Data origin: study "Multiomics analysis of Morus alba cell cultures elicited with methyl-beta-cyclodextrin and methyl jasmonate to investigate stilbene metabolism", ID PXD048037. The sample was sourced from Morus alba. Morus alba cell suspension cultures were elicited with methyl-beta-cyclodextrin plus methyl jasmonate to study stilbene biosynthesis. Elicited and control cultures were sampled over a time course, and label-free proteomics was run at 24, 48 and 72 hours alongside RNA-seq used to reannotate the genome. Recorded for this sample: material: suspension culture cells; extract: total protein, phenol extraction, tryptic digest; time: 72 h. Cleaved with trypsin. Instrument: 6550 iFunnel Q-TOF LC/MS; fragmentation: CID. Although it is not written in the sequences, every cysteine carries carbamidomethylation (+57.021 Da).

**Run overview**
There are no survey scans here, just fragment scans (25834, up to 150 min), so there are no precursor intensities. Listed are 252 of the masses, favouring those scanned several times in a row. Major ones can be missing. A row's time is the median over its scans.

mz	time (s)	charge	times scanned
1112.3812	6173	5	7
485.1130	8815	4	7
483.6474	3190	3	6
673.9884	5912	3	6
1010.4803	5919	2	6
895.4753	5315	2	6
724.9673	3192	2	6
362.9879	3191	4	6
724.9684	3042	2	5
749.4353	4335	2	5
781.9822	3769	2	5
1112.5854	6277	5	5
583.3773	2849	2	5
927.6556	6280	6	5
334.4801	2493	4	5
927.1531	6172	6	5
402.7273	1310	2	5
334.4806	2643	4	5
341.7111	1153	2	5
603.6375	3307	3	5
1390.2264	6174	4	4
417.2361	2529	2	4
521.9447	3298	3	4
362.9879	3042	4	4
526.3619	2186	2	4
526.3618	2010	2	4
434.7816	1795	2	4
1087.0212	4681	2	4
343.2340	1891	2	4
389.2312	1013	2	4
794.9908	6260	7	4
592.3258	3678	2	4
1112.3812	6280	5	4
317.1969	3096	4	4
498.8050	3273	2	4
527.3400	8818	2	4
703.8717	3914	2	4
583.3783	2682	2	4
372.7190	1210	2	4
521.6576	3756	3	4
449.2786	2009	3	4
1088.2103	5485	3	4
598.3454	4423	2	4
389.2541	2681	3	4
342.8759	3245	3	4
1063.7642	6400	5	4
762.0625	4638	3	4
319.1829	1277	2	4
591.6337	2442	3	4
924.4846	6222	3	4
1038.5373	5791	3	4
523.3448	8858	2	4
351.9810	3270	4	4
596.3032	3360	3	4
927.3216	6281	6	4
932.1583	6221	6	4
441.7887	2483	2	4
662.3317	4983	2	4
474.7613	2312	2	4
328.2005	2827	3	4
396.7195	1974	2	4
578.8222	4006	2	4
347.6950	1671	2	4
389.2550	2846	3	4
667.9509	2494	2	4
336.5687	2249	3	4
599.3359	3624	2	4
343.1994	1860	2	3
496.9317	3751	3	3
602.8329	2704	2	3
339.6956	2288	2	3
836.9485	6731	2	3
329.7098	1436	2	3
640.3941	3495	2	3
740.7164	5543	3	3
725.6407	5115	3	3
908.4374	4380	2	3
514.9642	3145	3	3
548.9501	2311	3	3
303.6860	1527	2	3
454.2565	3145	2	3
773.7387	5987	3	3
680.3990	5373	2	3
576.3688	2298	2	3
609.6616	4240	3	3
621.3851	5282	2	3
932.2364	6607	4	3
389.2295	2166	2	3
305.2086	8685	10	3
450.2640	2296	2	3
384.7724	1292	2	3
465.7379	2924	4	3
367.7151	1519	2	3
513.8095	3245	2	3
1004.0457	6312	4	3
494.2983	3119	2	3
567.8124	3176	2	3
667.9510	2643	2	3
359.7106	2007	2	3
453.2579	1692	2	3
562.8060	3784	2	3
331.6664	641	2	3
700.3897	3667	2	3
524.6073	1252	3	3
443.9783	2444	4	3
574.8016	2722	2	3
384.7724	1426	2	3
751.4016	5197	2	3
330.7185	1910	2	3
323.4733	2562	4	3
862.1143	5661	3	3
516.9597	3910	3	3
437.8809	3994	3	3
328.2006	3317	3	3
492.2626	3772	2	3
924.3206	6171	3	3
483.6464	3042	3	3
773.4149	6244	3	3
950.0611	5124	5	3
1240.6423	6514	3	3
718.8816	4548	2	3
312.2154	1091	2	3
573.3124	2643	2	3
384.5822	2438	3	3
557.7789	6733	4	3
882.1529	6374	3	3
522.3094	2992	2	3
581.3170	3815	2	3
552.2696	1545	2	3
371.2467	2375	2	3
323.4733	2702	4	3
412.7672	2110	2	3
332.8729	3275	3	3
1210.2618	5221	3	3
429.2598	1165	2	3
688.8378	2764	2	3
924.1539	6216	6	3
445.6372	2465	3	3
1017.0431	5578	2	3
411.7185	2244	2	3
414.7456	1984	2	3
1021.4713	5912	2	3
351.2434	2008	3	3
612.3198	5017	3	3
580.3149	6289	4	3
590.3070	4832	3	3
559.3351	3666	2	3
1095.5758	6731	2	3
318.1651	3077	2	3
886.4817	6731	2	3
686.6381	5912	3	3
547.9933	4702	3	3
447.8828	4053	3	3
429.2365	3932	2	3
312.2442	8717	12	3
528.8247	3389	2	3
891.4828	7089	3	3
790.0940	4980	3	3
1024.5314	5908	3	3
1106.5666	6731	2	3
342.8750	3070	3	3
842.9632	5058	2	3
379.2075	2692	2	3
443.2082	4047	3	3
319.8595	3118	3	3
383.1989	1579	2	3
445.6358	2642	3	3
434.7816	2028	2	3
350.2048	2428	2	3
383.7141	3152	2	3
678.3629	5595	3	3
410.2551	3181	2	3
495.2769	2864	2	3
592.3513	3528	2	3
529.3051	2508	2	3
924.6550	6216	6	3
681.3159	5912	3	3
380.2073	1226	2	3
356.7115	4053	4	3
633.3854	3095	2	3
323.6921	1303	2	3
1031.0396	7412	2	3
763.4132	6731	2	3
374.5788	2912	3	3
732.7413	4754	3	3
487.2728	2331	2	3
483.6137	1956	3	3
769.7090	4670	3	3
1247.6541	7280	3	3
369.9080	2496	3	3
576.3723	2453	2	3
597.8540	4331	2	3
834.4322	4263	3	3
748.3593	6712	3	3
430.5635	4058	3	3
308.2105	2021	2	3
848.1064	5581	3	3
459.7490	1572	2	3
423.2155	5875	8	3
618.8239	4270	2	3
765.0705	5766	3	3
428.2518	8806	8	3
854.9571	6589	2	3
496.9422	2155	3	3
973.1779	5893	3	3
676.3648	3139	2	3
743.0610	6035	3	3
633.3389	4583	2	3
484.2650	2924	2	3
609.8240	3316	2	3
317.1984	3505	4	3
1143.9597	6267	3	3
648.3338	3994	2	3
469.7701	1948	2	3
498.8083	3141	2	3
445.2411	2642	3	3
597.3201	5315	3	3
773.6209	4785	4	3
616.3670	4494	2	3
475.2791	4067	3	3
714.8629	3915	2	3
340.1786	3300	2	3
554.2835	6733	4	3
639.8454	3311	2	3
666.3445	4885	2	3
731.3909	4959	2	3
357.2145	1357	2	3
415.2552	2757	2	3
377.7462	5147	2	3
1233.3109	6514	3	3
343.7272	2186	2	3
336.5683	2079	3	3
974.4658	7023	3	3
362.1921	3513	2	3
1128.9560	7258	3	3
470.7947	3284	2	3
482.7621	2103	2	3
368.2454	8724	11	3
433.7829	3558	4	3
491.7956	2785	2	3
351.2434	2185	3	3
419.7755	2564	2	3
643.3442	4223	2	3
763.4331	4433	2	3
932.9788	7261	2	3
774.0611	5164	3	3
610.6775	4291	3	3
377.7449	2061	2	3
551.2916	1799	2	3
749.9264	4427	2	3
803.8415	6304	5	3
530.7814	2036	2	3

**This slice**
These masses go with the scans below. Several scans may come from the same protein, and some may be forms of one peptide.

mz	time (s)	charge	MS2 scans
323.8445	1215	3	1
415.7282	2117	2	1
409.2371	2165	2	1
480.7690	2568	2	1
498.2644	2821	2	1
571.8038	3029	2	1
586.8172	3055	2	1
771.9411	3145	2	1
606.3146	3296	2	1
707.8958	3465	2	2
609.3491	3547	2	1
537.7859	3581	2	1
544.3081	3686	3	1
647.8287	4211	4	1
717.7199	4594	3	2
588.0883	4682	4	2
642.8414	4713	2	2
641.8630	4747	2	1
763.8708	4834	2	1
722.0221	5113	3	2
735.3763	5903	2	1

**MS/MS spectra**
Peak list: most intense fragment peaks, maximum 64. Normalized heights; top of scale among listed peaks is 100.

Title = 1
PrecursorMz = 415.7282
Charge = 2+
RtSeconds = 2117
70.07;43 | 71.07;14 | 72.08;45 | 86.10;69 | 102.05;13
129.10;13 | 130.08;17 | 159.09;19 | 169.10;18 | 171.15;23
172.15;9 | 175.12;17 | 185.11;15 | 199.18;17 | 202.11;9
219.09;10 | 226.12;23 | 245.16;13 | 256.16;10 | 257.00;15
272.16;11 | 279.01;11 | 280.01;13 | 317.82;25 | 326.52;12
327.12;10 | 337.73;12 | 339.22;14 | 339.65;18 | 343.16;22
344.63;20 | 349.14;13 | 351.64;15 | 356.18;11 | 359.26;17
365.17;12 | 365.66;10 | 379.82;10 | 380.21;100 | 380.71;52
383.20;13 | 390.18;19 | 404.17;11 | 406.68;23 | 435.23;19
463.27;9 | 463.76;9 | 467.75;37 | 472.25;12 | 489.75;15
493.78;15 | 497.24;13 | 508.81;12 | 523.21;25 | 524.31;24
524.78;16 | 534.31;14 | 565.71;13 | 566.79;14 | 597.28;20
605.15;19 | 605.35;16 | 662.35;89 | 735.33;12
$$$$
Top hit: APGMDVLK, fairly confident, 85%
Interpreted peaks: 380.21 y7^2 | 662.35 y6 | 86.10 immonium L/I | 72.08 immonium V | 70.07 immonium P | 226.12 b3 | 169.10 b2 | 359.26 y3

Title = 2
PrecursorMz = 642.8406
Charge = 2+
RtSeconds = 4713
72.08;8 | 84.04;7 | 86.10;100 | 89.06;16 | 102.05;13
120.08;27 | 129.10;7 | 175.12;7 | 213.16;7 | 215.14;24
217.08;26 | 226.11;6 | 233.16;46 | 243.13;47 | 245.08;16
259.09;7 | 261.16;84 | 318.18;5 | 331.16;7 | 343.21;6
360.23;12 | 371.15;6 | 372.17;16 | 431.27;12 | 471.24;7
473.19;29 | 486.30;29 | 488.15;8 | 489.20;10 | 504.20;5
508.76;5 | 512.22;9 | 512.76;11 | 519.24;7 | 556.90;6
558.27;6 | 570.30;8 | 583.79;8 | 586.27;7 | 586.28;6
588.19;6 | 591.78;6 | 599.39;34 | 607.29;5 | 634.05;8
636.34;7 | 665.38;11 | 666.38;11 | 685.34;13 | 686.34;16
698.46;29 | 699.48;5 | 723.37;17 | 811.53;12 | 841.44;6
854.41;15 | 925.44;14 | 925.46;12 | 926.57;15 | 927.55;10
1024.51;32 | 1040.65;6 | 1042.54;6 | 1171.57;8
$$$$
Top hit: LFVAMFDSLNK, confident, 99%
Interpreted peaks: 86.10 immonium L/I | 261.16 b2 | 233.16 a2 | 1024.51 b9 | 120.08 immonium F | 723.37 y6 | 854.41 y7 | 925.44 y8 | 431.27 b4 | 360.23 b3 | 512.76 y9^2 | 1171.57 y10 | 72.08 immonium V | 129.10 y1-18 | 318.18 int(FVA)
Probable co-eluting peptide: DELDIVIPTIR (2+), giving 245.08 b2 | 473.19 b4 | 486.30 y4 | 586.27 b5 | 599.39 y5 | 685.34 b6 | 698.46 y6 | 811.53 y7

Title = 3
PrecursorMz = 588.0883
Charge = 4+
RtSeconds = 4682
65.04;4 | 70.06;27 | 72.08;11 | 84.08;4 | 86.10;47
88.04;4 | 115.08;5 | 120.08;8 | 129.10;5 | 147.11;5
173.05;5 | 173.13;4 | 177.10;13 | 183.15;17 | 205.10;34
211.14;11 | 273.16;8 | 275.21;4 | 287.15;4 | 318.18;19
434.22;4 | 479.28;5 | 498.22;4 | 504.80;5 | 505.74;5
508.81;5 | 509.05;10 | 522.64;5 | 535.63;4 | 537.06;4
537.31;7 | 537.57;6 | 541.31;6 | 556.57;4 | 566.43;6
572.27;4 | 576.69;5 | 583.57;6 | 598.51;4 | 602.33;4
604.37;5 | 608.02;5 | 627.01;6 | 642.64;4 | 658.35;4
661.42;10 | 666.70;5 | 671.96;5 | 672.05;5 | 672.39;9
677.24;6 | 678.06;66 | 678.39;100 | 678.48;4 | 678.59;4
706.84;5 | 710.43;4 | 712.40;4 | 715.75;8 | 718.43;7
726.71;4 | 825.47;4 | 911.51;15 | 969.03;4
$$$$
Top hit: GFLPLSNGQDIIRPLENPIKK, fairly confident, 90%
Interpreted peaks: 678.39 y18^3 isotope | 678.06 y18^3 | 86.10 immonium L/I | 205.10 b2 | 70.06 immonium P | 318.18 b3 | 183.15 int(LP-28) | 911.51 y16^2 | 177.10 a2 | 211.14 int(LP) | 120.08 immonium F | 715.75 y19^3 | 537.31 y19^4 isotope | 718.43 y12^2 | 537.57 y19^4 2nd isotope | 604.37 y10^2 | 608.02 y16^3 | 147.11 y1 | 275.21 y2 | 84.08 immonium K-17 | 537.06 y19^4 | 88.04 immonium D | 710.43 y6-18

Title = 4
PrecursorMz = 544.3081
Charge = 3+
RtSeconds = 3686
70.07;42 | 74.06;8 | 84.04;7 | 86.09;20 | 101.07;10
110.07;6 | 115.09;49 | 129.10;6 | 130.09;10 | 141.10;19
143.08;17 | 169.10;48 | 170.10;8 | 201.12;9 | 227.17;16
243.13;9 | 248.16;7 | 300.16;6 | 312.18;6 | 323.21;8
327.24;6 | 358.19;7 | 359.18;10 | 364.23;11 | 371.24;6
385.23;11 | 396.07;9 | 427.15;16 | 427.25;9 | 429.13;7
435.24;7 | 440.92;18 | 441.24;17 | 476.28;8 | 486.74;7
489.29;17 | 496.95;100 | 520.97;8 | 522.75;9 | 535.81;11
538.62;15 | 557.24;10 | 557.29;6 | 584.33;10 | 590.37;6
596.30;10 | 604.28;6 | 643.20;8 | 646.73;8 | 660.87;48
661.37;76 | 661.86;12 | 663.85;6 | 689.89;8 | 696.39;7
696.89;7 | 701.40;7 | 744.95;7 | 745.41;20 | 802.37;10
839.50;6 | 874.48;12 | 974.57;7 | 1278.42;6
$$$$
Top hit: AAPAPGPVMIHIVTEK, fairly confident, 90%
Interpreted peaks: 496.95 y14^3 | 661.37 b8 | 115.09 a2 | 660.87 y12^2 | 70.07 immonium P | 86.09 immonium L/I | 143.08 b2 | 130.09 y1-17 | 476.28 y4 | 74.06 y1^2 | 696.89 y13^2 isotope | 696.39 y13^2 | 84.04 immonium E-18 | 110.07 immonium H | 839.50 y7 | 129.10 y1-18

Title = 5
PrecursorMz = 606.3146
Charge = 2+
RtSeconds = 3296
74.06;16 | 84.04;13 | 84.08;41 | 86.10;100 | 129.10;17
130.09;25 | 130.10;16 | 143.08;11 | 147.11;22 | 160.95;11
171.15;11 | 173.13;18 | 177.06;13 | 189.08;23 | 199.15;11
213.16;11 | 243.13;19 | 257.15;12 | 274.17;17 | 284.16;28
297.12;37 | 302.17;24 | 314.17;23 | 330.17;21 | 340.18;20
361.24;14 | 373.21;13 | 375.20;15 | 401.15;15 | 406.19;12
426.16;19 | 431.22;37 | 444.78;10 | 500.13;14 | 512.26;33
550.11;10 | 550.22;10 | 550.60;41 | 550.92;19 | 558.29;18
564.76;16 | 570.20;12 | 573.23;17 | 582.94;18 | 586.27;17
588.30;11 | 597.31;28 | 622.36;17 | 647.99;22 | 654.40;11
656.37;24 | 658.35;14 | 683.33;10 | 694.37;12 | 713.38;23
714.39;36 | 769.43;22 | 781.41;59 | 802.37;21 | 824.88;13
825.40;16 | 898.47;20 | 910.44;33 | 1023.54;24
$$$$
Top hit: TSLESTVEAFK, confident, 99%
Interpreted peaks: 86.10 immonium L/I | 781.41 y7 | 84.08 immonium K-17 | 431.22 b4 | 512.26 y9^2 | 910.44 y8 | 597.31 p-18^2 | 284.16 b3-18 | 130.09 y1-17 | 1023.54 y9 | 302.17 b3 | 189.08 b2 | 147.11 y1 | 330.17 int(SLE) | 129.10 y1-18 | 74.06 a1 | 84.04 immonium E-18 | 694.37 y6

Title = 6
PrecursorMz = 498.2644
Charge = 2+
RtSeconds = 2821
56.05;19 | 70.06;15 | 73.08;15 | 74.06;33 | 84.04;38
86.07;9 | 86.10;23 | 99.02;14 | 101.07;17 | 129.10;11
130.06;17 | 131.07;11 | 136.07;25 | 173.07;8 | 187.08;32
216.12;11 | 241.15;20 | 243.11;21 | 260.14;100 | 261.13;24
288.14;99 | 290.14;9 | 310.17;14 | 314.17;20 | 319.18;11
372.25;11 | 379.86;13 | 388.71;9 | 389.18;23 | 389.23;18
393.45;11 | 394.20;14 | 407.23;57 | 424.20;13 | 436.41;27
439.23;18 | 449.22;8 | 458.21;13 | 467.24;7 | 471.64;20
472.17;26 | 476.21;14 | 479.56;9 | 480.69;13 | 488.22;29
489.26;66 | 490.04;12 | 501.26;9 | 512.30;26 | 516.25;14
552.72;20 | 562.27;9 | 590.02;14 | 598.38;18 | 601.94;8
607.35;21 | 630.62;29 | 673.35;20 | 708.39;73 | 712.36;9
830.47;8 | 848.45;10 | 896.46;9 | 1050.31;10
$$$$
Top hit: TWTSLPYK, fairly confident, 95%
Interpreted peaks: 260.14 a2 | 288.14 b2 | 708.39 y6 | 489.26 p-18^2 | 407.23 y3 | 74.06 a1 | 136.07 immonium Y | 389.18 b3 | 86.10 immonium L/I | 607.35 y5 | 439.23 y7-17^2 | 70.06 immonium P | 310.17 y2 | 476.21 b4 | 458.21 b4-18 | 129.10 y1-18

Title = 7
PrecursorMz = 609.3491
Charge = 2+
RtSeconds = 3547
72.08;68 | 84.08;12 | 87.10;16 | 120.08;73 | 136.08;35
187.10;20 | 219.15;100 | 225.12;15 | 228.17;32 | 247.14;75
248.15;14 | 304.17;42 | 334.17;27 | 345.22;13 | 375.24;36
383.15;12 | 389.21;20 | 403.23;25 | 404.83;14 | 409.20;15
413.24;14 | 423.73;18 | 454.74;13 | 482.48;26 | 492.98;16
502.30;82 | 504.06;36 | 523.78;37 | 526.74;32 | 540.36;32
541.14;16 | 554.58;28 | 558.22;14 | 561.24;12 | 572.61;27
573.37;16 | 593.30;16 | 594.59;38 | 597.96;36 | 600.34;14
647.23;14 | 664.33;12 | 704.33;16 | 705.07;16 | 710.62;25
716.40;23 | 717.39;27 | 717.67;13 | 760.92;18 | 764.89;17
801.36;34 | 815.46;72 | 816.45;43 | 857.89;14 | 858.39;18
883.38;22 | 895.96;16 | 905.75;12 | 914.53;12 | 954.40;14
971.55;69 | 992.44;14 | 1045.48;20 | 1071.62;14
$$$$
Top hit: FVGVVDVINQK, confident, 99%
Interpreted peaks: 219.15 a2 | 502.30 b5 | 247.14 b2 | 120.08 immonium F | 815.46 y7 | 971.55 y9 | 72.08 immonium V | 304.17 b3 | 375.24 a4 | 403.23 b4 | 716.40 b7 | 389.21 y3 | 413.24 int(VVDV) | 600.34 p-18^2 | 914.53 y8 | 84.08 immonium K-17

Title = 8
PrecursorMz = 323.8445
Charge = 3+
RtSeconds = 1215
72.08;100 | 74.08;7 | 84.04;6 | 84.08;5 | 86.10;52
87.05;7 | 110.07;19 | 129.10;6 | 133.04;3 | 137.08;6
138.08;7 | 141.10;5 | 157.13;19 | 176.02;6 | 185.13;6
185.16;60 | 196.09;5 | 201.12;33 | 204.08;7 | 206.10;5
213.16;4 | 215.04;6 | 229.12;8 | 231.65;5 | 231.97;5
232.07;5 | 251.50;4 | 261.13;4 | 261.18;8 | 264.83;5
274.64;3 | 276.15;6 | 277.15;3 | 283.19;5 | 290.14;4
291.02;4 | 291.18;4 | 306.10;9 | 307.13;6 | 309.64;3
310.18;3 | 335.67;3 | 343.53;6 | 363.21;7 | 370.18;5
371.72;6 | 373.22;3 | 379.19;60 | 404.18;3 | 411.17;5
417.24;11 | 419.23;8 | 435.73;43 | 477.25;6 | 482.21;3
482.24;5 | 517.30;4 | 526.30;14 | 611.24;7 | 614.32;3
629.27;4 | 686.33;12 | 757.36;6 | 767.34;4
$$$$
Top hit: VLACLHEK, confident, 98%
Interpreted peaks: 72.08 immonium V | 379.19 y6^2 | 185.16 a2 | 86.10 immonium L/I | 435.73 y7^2 | 110.07 immonium H | 526.30 y4 | 686.33 y5 | 204.08 int(AC-28) | 84.04 immonium E-18 | 129.10 y1-18 | 757.36 y6 | 276.15 y2 | 232.07 int(AC) | 370.18 y6-18^2 | 213.16 b2

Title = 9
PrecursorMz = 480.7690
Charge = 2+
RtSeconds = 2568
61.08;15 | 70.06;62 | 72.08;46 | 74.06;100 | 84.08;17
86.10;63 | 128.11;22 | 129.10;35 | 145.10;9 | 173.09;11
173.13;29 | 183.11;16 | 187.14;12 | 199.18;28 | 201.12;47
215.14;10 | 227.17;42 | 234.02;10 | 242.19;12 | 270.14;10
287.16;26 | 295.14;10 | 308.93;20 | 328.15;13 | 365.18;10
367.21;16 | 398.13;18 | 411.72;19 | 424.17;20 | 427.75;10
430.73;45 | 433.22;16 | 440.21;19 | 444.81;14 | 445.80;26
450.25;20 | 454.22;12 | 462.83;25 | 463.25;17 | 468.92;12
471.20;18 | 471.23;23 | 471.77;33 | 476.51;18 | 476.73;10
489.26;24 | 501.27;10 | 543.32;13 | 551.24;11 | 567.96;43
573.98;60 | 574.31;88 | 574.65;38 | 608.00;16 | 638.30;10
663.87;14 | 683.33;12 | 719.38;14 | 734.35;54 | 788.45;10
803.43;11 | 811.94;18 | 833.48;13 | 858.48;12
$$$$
Top hit: none found

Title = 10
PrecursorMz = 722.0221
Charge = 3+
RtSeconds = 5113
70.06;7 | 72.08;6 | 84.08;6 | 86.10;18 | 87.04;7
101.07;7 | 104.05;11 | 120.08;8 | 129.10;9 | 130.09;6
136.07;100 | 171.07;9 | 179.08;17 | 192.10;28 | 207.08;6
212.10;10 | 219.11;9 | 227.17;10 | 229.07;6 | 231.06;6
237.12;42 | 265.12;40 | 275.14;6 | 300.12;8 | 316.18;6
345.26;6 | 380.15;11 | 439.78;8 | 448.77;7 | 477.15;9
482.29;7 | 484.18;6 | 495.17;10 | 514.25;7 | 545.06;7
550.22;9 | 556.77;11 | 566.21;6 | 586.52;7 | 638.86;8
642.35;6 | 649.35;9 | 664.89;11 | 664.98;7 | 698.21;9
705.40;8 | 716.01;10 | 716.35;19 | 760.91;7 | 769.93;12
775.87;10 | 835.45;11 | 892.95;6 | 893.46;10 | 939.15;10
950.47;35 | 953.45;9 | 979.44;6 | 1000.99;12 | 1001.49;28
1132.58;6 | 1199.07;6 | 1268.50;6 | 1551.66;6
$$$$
Top hit: YTDDMELDDAVHTAILTLK, fairly confident, 90%
Interpreted peaks: 136.07 immonium Y | 237.12 a2 | 265.12 b2 | 950.47 y17^2 | 1001.49 y18^2 isotope | 716.35 p-17^3 | 86.10 immonium L/I | 1000.99 y18^2 | 769.93 y14^2 | 835.45 y15^2 | 104.05 immonium M | 716.01 p-18^3 | 495.17 b4 | 227.17 int(IL) | 439.78 y8-18^2 | 705.40 y13^2 | 892.95 y16^2 | 84.08 immonium K-17 | 1268.50 b11 | 72.08 immonium V | 130.09 y1-17

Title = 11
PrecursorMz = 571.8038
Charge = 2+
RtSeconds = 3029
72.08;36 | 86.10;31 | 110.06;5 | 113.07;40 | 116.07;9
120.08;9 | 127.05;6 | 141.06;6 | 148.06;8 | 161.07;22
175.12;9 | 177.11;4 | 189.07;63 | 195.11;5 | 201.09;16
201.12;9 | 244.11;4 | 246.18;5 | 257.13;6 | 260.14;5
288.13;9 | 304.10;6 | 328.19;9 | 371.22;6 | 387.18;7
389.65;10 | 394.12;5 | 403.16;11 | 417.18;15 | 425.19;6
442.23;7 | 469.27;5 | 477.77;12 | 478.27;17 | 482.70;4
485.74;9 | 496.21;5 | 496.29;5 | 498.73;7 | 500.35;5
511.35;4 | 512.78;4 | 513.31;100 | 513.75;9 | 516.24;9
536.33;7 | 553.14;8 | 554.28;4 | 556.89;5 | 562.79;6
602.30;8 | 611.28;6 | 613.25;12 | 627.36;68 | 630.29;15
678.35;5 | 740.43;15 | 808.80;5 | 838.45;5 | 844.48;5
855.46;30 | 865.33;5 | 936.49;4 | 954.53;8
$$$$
Top hit: GMVDLNPQLR, confident, 99%
Interpreted peaks: 513.31 y4 | 627.36 y5 | 189.07 b2 | 72.08 immonium V | 86.10 immonium L/I | 855.46 y7 | 161.07 a2 | 740.43 y6 | 630.29 b6 | 613.25 b6-17 | 477.77 y8^2 | 403.16 b4 | 328.19 int(VDL) | 288.13 b3 | 516.24 b5 | 175.12 y1 | 954.53 y8 | 602.30 a6 | 442.23 int(VDLN) | 562.79 p-18^2 | 496.29 y4-17 | 838.45 y7-17 | 260.14 a3

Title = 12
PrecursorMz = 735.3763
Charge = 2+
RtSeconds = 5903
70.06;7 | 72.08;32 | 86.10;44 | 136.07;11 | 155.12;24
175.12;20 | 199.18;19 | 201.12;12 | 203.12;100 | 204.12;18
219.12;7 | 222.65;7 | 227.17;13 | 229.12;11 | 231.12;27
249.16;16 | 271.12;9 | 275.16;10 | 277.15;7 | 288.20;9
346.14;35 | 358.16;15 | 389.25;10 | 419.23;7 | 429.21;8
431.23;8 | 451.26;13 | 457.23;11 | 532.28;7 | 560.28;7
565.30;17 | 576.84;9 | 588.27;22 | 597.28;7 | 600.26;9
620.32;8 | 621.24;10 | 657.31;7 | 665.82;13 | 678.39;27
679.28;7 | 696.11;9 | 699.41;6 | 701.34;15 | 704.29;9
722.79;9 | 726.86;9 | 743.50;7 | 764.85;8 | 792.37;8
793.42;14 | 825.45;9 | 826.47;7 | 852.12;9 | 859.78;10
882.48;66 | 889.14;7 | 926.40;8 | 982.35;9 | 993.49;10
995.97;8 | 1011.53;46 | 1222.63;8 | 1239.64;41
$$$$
Top hit: no reliable match

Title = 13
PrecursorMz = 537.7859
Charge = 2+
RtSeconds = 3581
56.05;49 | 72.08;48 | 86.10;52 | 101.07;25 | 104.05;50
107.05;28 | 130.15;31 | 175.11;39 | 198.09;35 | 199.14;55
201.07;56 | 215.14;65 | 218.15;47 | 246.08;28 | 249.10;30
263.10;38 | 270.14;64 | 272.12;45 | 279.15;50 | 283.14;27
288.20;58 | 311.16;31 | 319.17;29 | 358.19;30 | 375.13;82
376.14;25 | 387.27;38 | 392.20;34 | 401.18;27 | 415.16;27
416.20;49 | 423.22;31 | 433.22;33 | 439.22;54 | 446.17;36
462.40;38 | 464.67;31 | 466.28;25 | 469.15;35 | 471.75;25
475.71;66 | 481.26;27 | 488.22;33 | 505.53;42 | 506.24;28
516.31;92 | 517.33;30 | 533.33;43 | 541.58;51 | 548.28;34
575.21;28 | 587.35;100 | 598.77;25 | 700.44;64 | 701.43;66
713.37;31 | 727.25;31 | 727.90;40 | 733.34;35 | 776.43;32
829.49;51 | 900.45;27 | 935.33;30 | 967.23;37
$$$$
Top hit: GGMEIAEVLR, confident, 99%
Interpreted peaks: 587.35 y5 | 516.31 y4 | 375.13 b4 | 700.44 y6 | 288.20 y2 | 86.10 immonium L/I | 829.49 y7 | 104.05 immonium M | 72.08 immonium V | 387.27 y3 | 488.22 b5 | 900.45 b9 | 471.75 y8-18^2

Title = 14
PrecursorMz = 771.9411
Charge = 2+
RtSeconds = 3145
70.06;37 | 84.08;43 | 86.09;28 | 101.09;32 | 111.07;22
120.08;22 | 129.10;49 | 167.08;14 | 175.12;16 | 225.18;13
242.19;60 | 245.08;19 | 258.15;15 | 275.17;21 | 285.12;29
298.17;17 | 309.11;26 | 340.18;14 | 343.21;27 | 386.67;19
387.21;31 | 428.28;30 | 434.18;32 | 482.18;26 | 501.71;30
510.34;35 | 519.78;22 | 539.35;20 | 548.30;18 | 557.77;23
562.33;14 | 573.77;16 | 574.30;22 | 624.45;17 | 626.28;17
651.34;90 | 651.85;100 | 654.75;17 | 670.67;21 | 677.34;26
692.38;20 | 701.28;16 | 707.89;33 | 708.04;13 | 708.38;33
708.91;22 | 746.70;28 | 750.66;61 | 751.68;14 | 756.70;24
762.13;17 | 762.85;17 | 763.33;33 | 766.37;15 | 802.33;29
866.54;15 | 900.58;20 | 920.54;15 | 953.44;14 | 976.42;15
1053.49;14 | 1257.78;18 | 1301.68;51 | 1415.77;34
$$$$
Top hit: KLPSILVDESSVQK, fairly confident, 90%
Interpreted peaks: 651.34 y12^2 | 1301.68 y12 | 129.10 y1-18 | 84.08 immonium K-17 | 70.06 immonium P | 707.89 y13^2 | 86.09 immonium L/I | 677.34 y6 | 275.17 y2 | 539.35 b5 | 548.30 y5 | 866.54 b8

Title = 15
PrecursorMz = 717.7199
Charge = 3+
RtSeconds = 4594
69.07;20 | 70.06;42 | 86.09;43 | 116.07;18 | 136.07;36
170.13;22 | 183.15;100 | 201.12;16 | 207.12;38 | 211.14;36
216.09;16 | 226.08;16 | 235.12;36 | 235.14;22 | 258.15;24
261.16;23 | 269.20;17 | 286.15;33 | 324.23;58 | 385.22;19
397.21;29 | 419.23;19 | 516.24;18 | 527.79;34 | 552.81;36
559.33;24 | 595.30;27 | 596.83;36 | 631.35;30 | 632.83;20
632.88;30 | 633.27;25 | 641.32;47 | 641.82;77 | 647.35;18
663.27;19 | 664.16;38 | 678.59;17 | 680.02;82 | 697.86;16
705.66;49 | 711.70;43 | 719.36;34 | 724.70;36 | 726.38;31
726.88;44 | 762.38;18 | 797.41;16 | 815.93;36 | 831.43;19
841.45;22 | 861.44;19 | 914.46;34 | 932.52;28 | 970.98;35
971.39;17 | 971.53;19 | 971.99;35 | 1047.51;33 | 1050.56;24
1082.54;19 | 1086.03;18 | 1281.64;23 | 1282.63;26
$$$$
Top hit: IPLFSAAGLPHSEIAAQICR, fairly confident, 90%
Interpreted peaks: 183.15 a2 | 680.02 y19^3 | 324.23 b3 | 641.32 y11^2 | 86.09 immonium L/I | 70.06 immonium P | 211.14 b2 | 552.81 b11^2 | 914.46 y17^2 | 1047.51 y9 | 726.38 y13^2 | 1281.64 y11 | 419.23 int(LFSA) | 697.86 y12^2 | 797.41 y15^2

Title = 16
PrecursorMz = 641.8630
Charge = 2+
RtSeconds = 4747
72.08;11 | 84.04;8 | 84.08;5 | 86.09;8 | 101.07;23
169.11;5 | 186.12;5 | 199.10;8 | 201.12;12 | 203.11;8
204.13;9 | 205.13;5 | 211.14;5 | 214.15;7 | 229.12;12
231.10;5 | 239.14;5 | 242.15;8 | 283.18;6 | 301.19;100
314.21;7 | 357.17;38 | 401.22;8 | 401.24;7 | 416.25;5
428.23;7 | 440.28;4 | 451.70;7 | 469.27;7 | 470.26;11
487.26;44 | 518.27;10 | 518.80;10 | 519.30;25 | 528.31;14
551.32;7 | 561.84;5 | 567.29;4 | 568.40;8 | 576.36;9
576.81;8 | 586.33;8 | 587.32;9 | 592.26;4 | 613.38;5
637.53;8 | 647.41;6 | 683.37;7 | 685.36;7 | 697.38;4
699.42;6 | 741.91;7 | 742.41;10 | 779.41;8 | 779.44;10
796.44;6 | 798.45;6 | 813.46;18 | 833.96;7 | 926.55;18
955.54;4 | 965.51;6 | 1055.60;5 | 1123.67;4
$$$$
Top hit: DLQINLVWPGK, confident, 99%
Interpreted peaks: 301.19 y3 | 487.26 y4 | 357.17 b3 | 519.30 y9-17^2 | 101.07 immonium Q | 813.46 y7 | 926.55 y8 | 229.12 b2 | 201.12 a2 | 72.08 immonium V | 470.26 b4 | 204.13 y2 | 586.33 y5 | 86.09 immonium L/I | 242.15 int(LQ) | 84.04 immonium Q-17 | 214.15 int(LQ-28) | 283.18 y3-18 | 965.51 b8-17 | 699.42 y6 | 796.44 y7-17 | 84.08 immonium K-17 | 697.38 b6

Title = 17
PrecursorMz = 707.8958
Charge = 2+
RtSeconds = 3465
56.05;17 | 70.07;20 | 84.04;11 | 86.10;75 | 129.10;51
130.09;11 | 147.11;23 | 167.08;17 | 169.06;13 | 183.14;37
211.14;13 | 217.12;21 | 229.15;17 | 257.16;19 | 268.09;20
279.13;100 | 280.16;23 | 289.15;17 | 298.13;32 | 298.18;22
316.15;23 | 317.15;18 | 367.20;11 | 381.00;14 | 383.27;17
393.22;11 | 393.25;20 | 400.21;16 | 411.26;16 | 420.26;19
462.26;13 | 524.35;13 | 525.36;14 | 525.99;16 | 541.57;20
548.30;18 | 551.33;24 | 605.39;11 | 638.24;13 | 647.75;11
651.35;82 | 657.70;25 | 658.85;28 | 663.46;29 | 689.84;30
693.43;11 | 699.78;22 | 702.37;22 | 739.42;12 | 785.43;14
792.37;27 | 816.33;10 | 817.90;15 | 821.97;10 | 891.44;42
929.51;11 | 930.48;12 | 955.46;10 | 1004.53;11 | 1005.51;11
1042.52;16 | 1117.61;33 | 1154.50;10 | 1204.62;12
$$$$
Relative to scan 14, the neutral mass is about 128.09 Da lighter. Recurring here: that scan's y5 and y12^2. Shifted by that mass: that scan's b5 to 411.26 (b4 here).
Top hit: LPSILVDESSVQK, confident, 99%
Interpreted peaks: 651.35 y12^2 | 86.10 immonium L/I | 129.10 y1-18 | 891.44 y8 | 1117.61 y10 | 792.37 y7 | 147.11 y1 | 280.16 b3-18 | 298.18 b3 | 70.07 immonium P | 393.25 b4-18 | 257.16 y2-18 | 548.30 y5 | 411.26 b4 | 524.35 b5 | 211.14 b2 | 1204.62 y11 | 130.09 y1-17 | 605.39 b6-18 | 1004.53 y9

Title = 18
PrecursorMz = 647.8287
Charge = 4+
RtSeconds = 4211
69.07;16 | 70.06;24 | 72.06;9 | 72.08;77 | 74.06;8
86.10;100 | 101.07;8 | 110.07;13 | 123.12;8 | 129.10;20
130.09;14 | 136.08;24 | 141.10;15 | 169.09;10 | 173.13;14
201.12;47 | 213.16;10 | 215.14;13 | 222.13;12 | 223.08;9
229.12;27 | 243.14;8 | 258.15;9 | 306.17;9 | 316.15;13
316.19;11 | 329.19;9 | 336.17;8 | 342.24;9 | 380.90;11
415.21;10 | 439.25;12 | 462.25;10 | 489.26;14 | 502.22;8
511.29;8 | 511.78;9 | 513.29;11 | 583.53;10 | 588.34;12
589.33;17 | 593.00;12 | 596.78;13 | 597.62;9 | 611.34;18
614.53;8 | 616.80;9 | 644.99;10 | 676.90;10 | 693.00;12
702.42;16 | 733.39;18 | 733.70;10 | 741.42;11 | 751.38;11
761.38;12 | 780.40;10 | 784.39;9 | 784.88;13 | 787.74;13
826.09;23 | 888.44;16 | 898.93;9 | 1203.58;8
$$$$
Top hit: IDYSGEKPATPLLDSINYPVHMK, fairly confident, 90%
Interpreted peaks: 86.10 immonium L/I | 72.08 immonium V | 201.12 a2 | 229.12 b2 | 136.08 immonium Y | 70.06 immonium P | 611.34 y5 | 888.44 y7 | 130.09 y1-17 | 316.15 int(LDS) | 110.07 immonium H | 415.21 y3 | 306.17 y5^2 | 258.15 int(EK) | 1203.58 y10 | 74.06 y1^2

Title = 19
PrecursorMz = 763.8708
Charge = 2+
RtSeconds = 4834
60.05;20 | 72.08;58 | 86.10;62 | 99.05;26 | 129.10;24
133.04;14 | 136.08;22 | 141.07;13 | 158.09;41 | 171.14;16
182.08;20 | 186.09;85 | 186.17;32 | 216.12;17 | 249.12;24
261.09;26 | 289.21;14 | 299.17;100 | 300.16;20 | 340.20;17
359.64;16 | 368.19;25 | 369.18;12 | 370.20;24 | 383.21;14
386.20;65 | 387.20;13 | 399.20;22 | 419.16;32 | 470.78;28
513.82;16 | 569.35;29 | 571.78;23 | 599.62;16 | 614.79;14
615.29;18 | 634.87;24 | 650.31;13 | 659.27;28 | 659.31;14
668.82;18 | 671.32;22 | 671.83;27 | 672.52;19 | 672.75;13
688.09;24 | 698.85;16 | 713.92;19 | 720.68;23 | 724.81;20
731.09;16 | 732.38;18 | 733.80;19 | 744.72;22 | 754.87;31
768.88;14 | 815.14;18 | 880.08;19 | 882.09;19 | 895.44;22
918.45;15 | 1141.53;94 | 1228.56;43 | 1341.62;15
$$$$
Top hit: NALSPDFFSEFPR, fairly confident, 90%
Interpreted peaks: 299.17 b3 | 1141.53 y9 | 186.09 b2 | 386.20 b4 | 86.10 immonium L/I | 1228.56 y10 | 158.09 a2 | 754.87 p-18^2 | 368.19 b4-18 | 671.32 y11^2 | 615.29 y10^2 isotope | 1341.62 y11 | 614.79 y10^2 | 369.18 b4-17

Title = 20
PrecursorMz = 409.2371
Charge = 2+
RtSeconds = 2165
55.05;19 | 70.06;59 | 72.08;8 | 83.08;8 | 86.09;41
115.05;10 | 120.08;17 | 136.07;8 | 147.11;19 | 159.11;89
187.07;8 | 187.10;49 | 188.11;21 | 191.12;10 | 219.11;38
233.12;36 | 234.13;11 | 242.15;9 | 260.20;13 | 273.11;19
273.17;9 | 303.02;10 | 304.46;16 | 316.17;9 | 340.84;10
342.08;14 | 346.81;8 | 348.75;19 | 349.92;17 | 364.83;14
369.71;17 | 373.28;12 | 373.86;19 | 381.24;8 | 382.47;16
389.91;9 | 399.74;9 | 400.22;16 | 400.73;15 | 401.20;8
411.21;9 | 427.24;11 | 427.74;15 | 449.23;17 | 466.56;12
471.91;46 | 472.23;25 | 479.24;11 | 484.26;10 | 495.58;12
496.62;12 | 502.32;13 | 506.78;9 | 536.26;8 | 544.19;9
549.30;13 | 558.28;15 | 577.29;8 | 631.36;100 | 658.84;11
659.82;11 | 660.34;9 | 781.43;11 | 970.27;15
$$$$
Top hit: SVEEILK, fairly confident, 95%
Interpreted peaks: 631.36 y5 | 159.11 a2 | 187.10 b2 | 86.09 immonium L/I | 147.11 y1 | 400.73 p-17^2 | 558.28 b5 | 260.20 y2 | 502.32 y4 | 373.28 y3 | 72.08 immonium V

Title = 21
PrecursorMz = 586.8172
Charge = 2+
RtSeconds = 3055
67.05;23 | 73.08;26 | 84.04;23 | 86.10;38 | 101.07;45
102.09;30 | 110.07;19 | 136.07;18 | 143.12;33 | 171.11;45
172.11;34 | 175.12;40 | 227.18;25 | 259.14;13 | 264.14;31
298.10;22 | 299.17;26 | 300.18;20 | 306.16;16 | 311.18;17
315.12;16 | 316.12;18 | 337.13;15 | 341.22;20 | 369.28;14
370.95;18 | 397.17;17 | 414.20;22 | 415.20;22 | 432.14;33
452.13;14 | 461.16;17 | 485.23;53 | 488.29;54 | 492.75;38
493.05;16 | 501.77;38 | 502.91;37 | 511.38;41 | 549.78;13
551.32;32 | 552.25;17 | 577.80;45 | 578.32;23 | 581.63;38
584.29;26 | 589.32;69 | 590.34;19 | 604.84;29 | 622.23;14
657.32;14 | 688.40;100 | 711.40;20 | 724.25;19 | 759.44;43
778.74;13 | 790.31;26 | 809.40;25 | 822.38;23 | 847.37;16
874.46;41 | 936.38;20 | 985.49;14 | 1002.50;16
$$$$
Top hit: GLQDAVTAIER, confident, 99%
Interpreted peaks: 688.40 y6 | 589.32 y5 | 488.29 y4 | 485.23 b5 | 101.07 immonium Q | 171.11 b2 | 759.44 y7 | 874.46 y8 | 175.12 y1 | 86.10 immonium L/I | 501.77 y9^2 | 492.75 y9-18^2 | 143.12 a2 | 299.17 b3 | 584.29 b6 | 84.04 immonium E-18 | 578.32 p-17^2 | 414.20 b4 | 397.17 b4-17 | 985.49 y9-17

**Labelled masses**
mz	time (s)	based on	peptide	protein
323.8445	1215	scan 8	VLACLHEK	glutathione transferase (W9RF77)
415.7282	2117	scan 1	APGMDVLK	MOSC domain-containing protein 2 (W9RLB8)
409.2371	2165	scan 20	SVEEILK	DnaJ homolog subfamily C member 2 (W9RMT1)
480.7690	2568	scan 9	unknown	-
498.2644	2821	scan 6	TWTSLPYK	dihydroxy-acid dehydratase (W9R9B5)
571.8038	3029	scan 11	GMVDLNPQLR	Ubiquilin-1 (W9S8S6)
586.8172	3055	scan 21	GLQDAVTAIER	Delta(3,5)-Delta(2,4)-dienoyl-CoA isomerase (W9QLC1)
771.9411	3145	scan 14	KLPSILVDESSVQK	Proteasome subunit alpha type (W9R4F2)
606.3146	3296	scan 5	TSLESTVEAFK	Ubiquilin-1 (W9S8S6)
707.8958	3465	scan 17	LPSILVDESSVQK	Proteasome subunit alpha type (W9R4F2)
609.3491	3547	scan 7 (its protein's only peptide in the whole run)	FVGVVDVINQK	Bifunctional aspartokinase/homoserine dehydrogenase (W9SHL2) (rests on one peptide)
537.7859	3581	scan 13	GGMEIAEVLR	DnaJ homolog subfamily C member 2 (W9RMT1)
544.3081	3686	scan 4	AAPAPGPVMIHIVTEK	DXS
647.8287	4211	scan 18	IDYSGEKPATPLLDSINYPVHMK	DXS
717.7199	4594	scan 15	IPLFSAAGLPHSEIAAQICR	V-type proton ATPase subunit (W9QL95)
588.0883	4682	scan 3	GFLPLSNGQDIIRPLENPIKK	dihydroxy-acid dehydratase (W9R9B5)
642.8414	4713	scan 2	LFVAMFDSLNK	aspartate--tRNA ligase (W9R9R3)
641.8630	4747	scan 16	DLQINLVWPGK	5'-methylthioadenosine/S-adenosylhomocysteine nucleosidase 2 (W9R224)
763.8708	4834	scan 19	NALSPDFFSEFPR	Delta(3,5)-Delta(2,4)-dienoyl-CoA isomerase (W9QLC1)
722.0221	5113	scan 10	YTDDMELDDAVHTAILTLK	Proteasome subunit alpha type (W9R4F2)
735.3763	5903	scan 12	unknown	-

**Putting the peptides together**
- Scans 3 and 6: 2 peptides of dihydroxy-acid dehydratase (L484_017928, W9R9B5, Morus notabilis). These scans cover residues 403-423 and 575-582 of its 606 residues.
- Scans 4 and 18: 2 peptides of 1-deoxy-D-xylulose-5-phosphate synthase (DXS, A0A1D8KVV2, Morus alba). These scans cover residues 60-82 and 344-359 of its 714 residues.
- Scans 5 and 11: 2 peptides of Ubiquilin-1 (L484_006581, W9S8S6, Morus notabilis). These scans cover residues 36-46 and 423-432 of its 553 residues.
- Scans 10, 14 and 17: 3 peptides of Proteasome subunit alpha type (L484_009634, W9R4F2, Morus notabilis). These scans cover residues 51-64 and 178-196 of its 238 residues.
- Scans 13 and 20: 2 peptides of DnaJ homolog subfamily C member 2 (L484_007449, W9RMT1, Morus notabilis). These scans cover residues 410-419 and 498-504 of its 651 residues.
- Scans 19 and 21: 2 peptides of Delta(3,5)-Delta(2,4)-dienoyl-CoA isomerase (L484_017491, W9QLC1, Morus notabilis). These scans cover residues 30-42 and 99-109 of its 275 residues.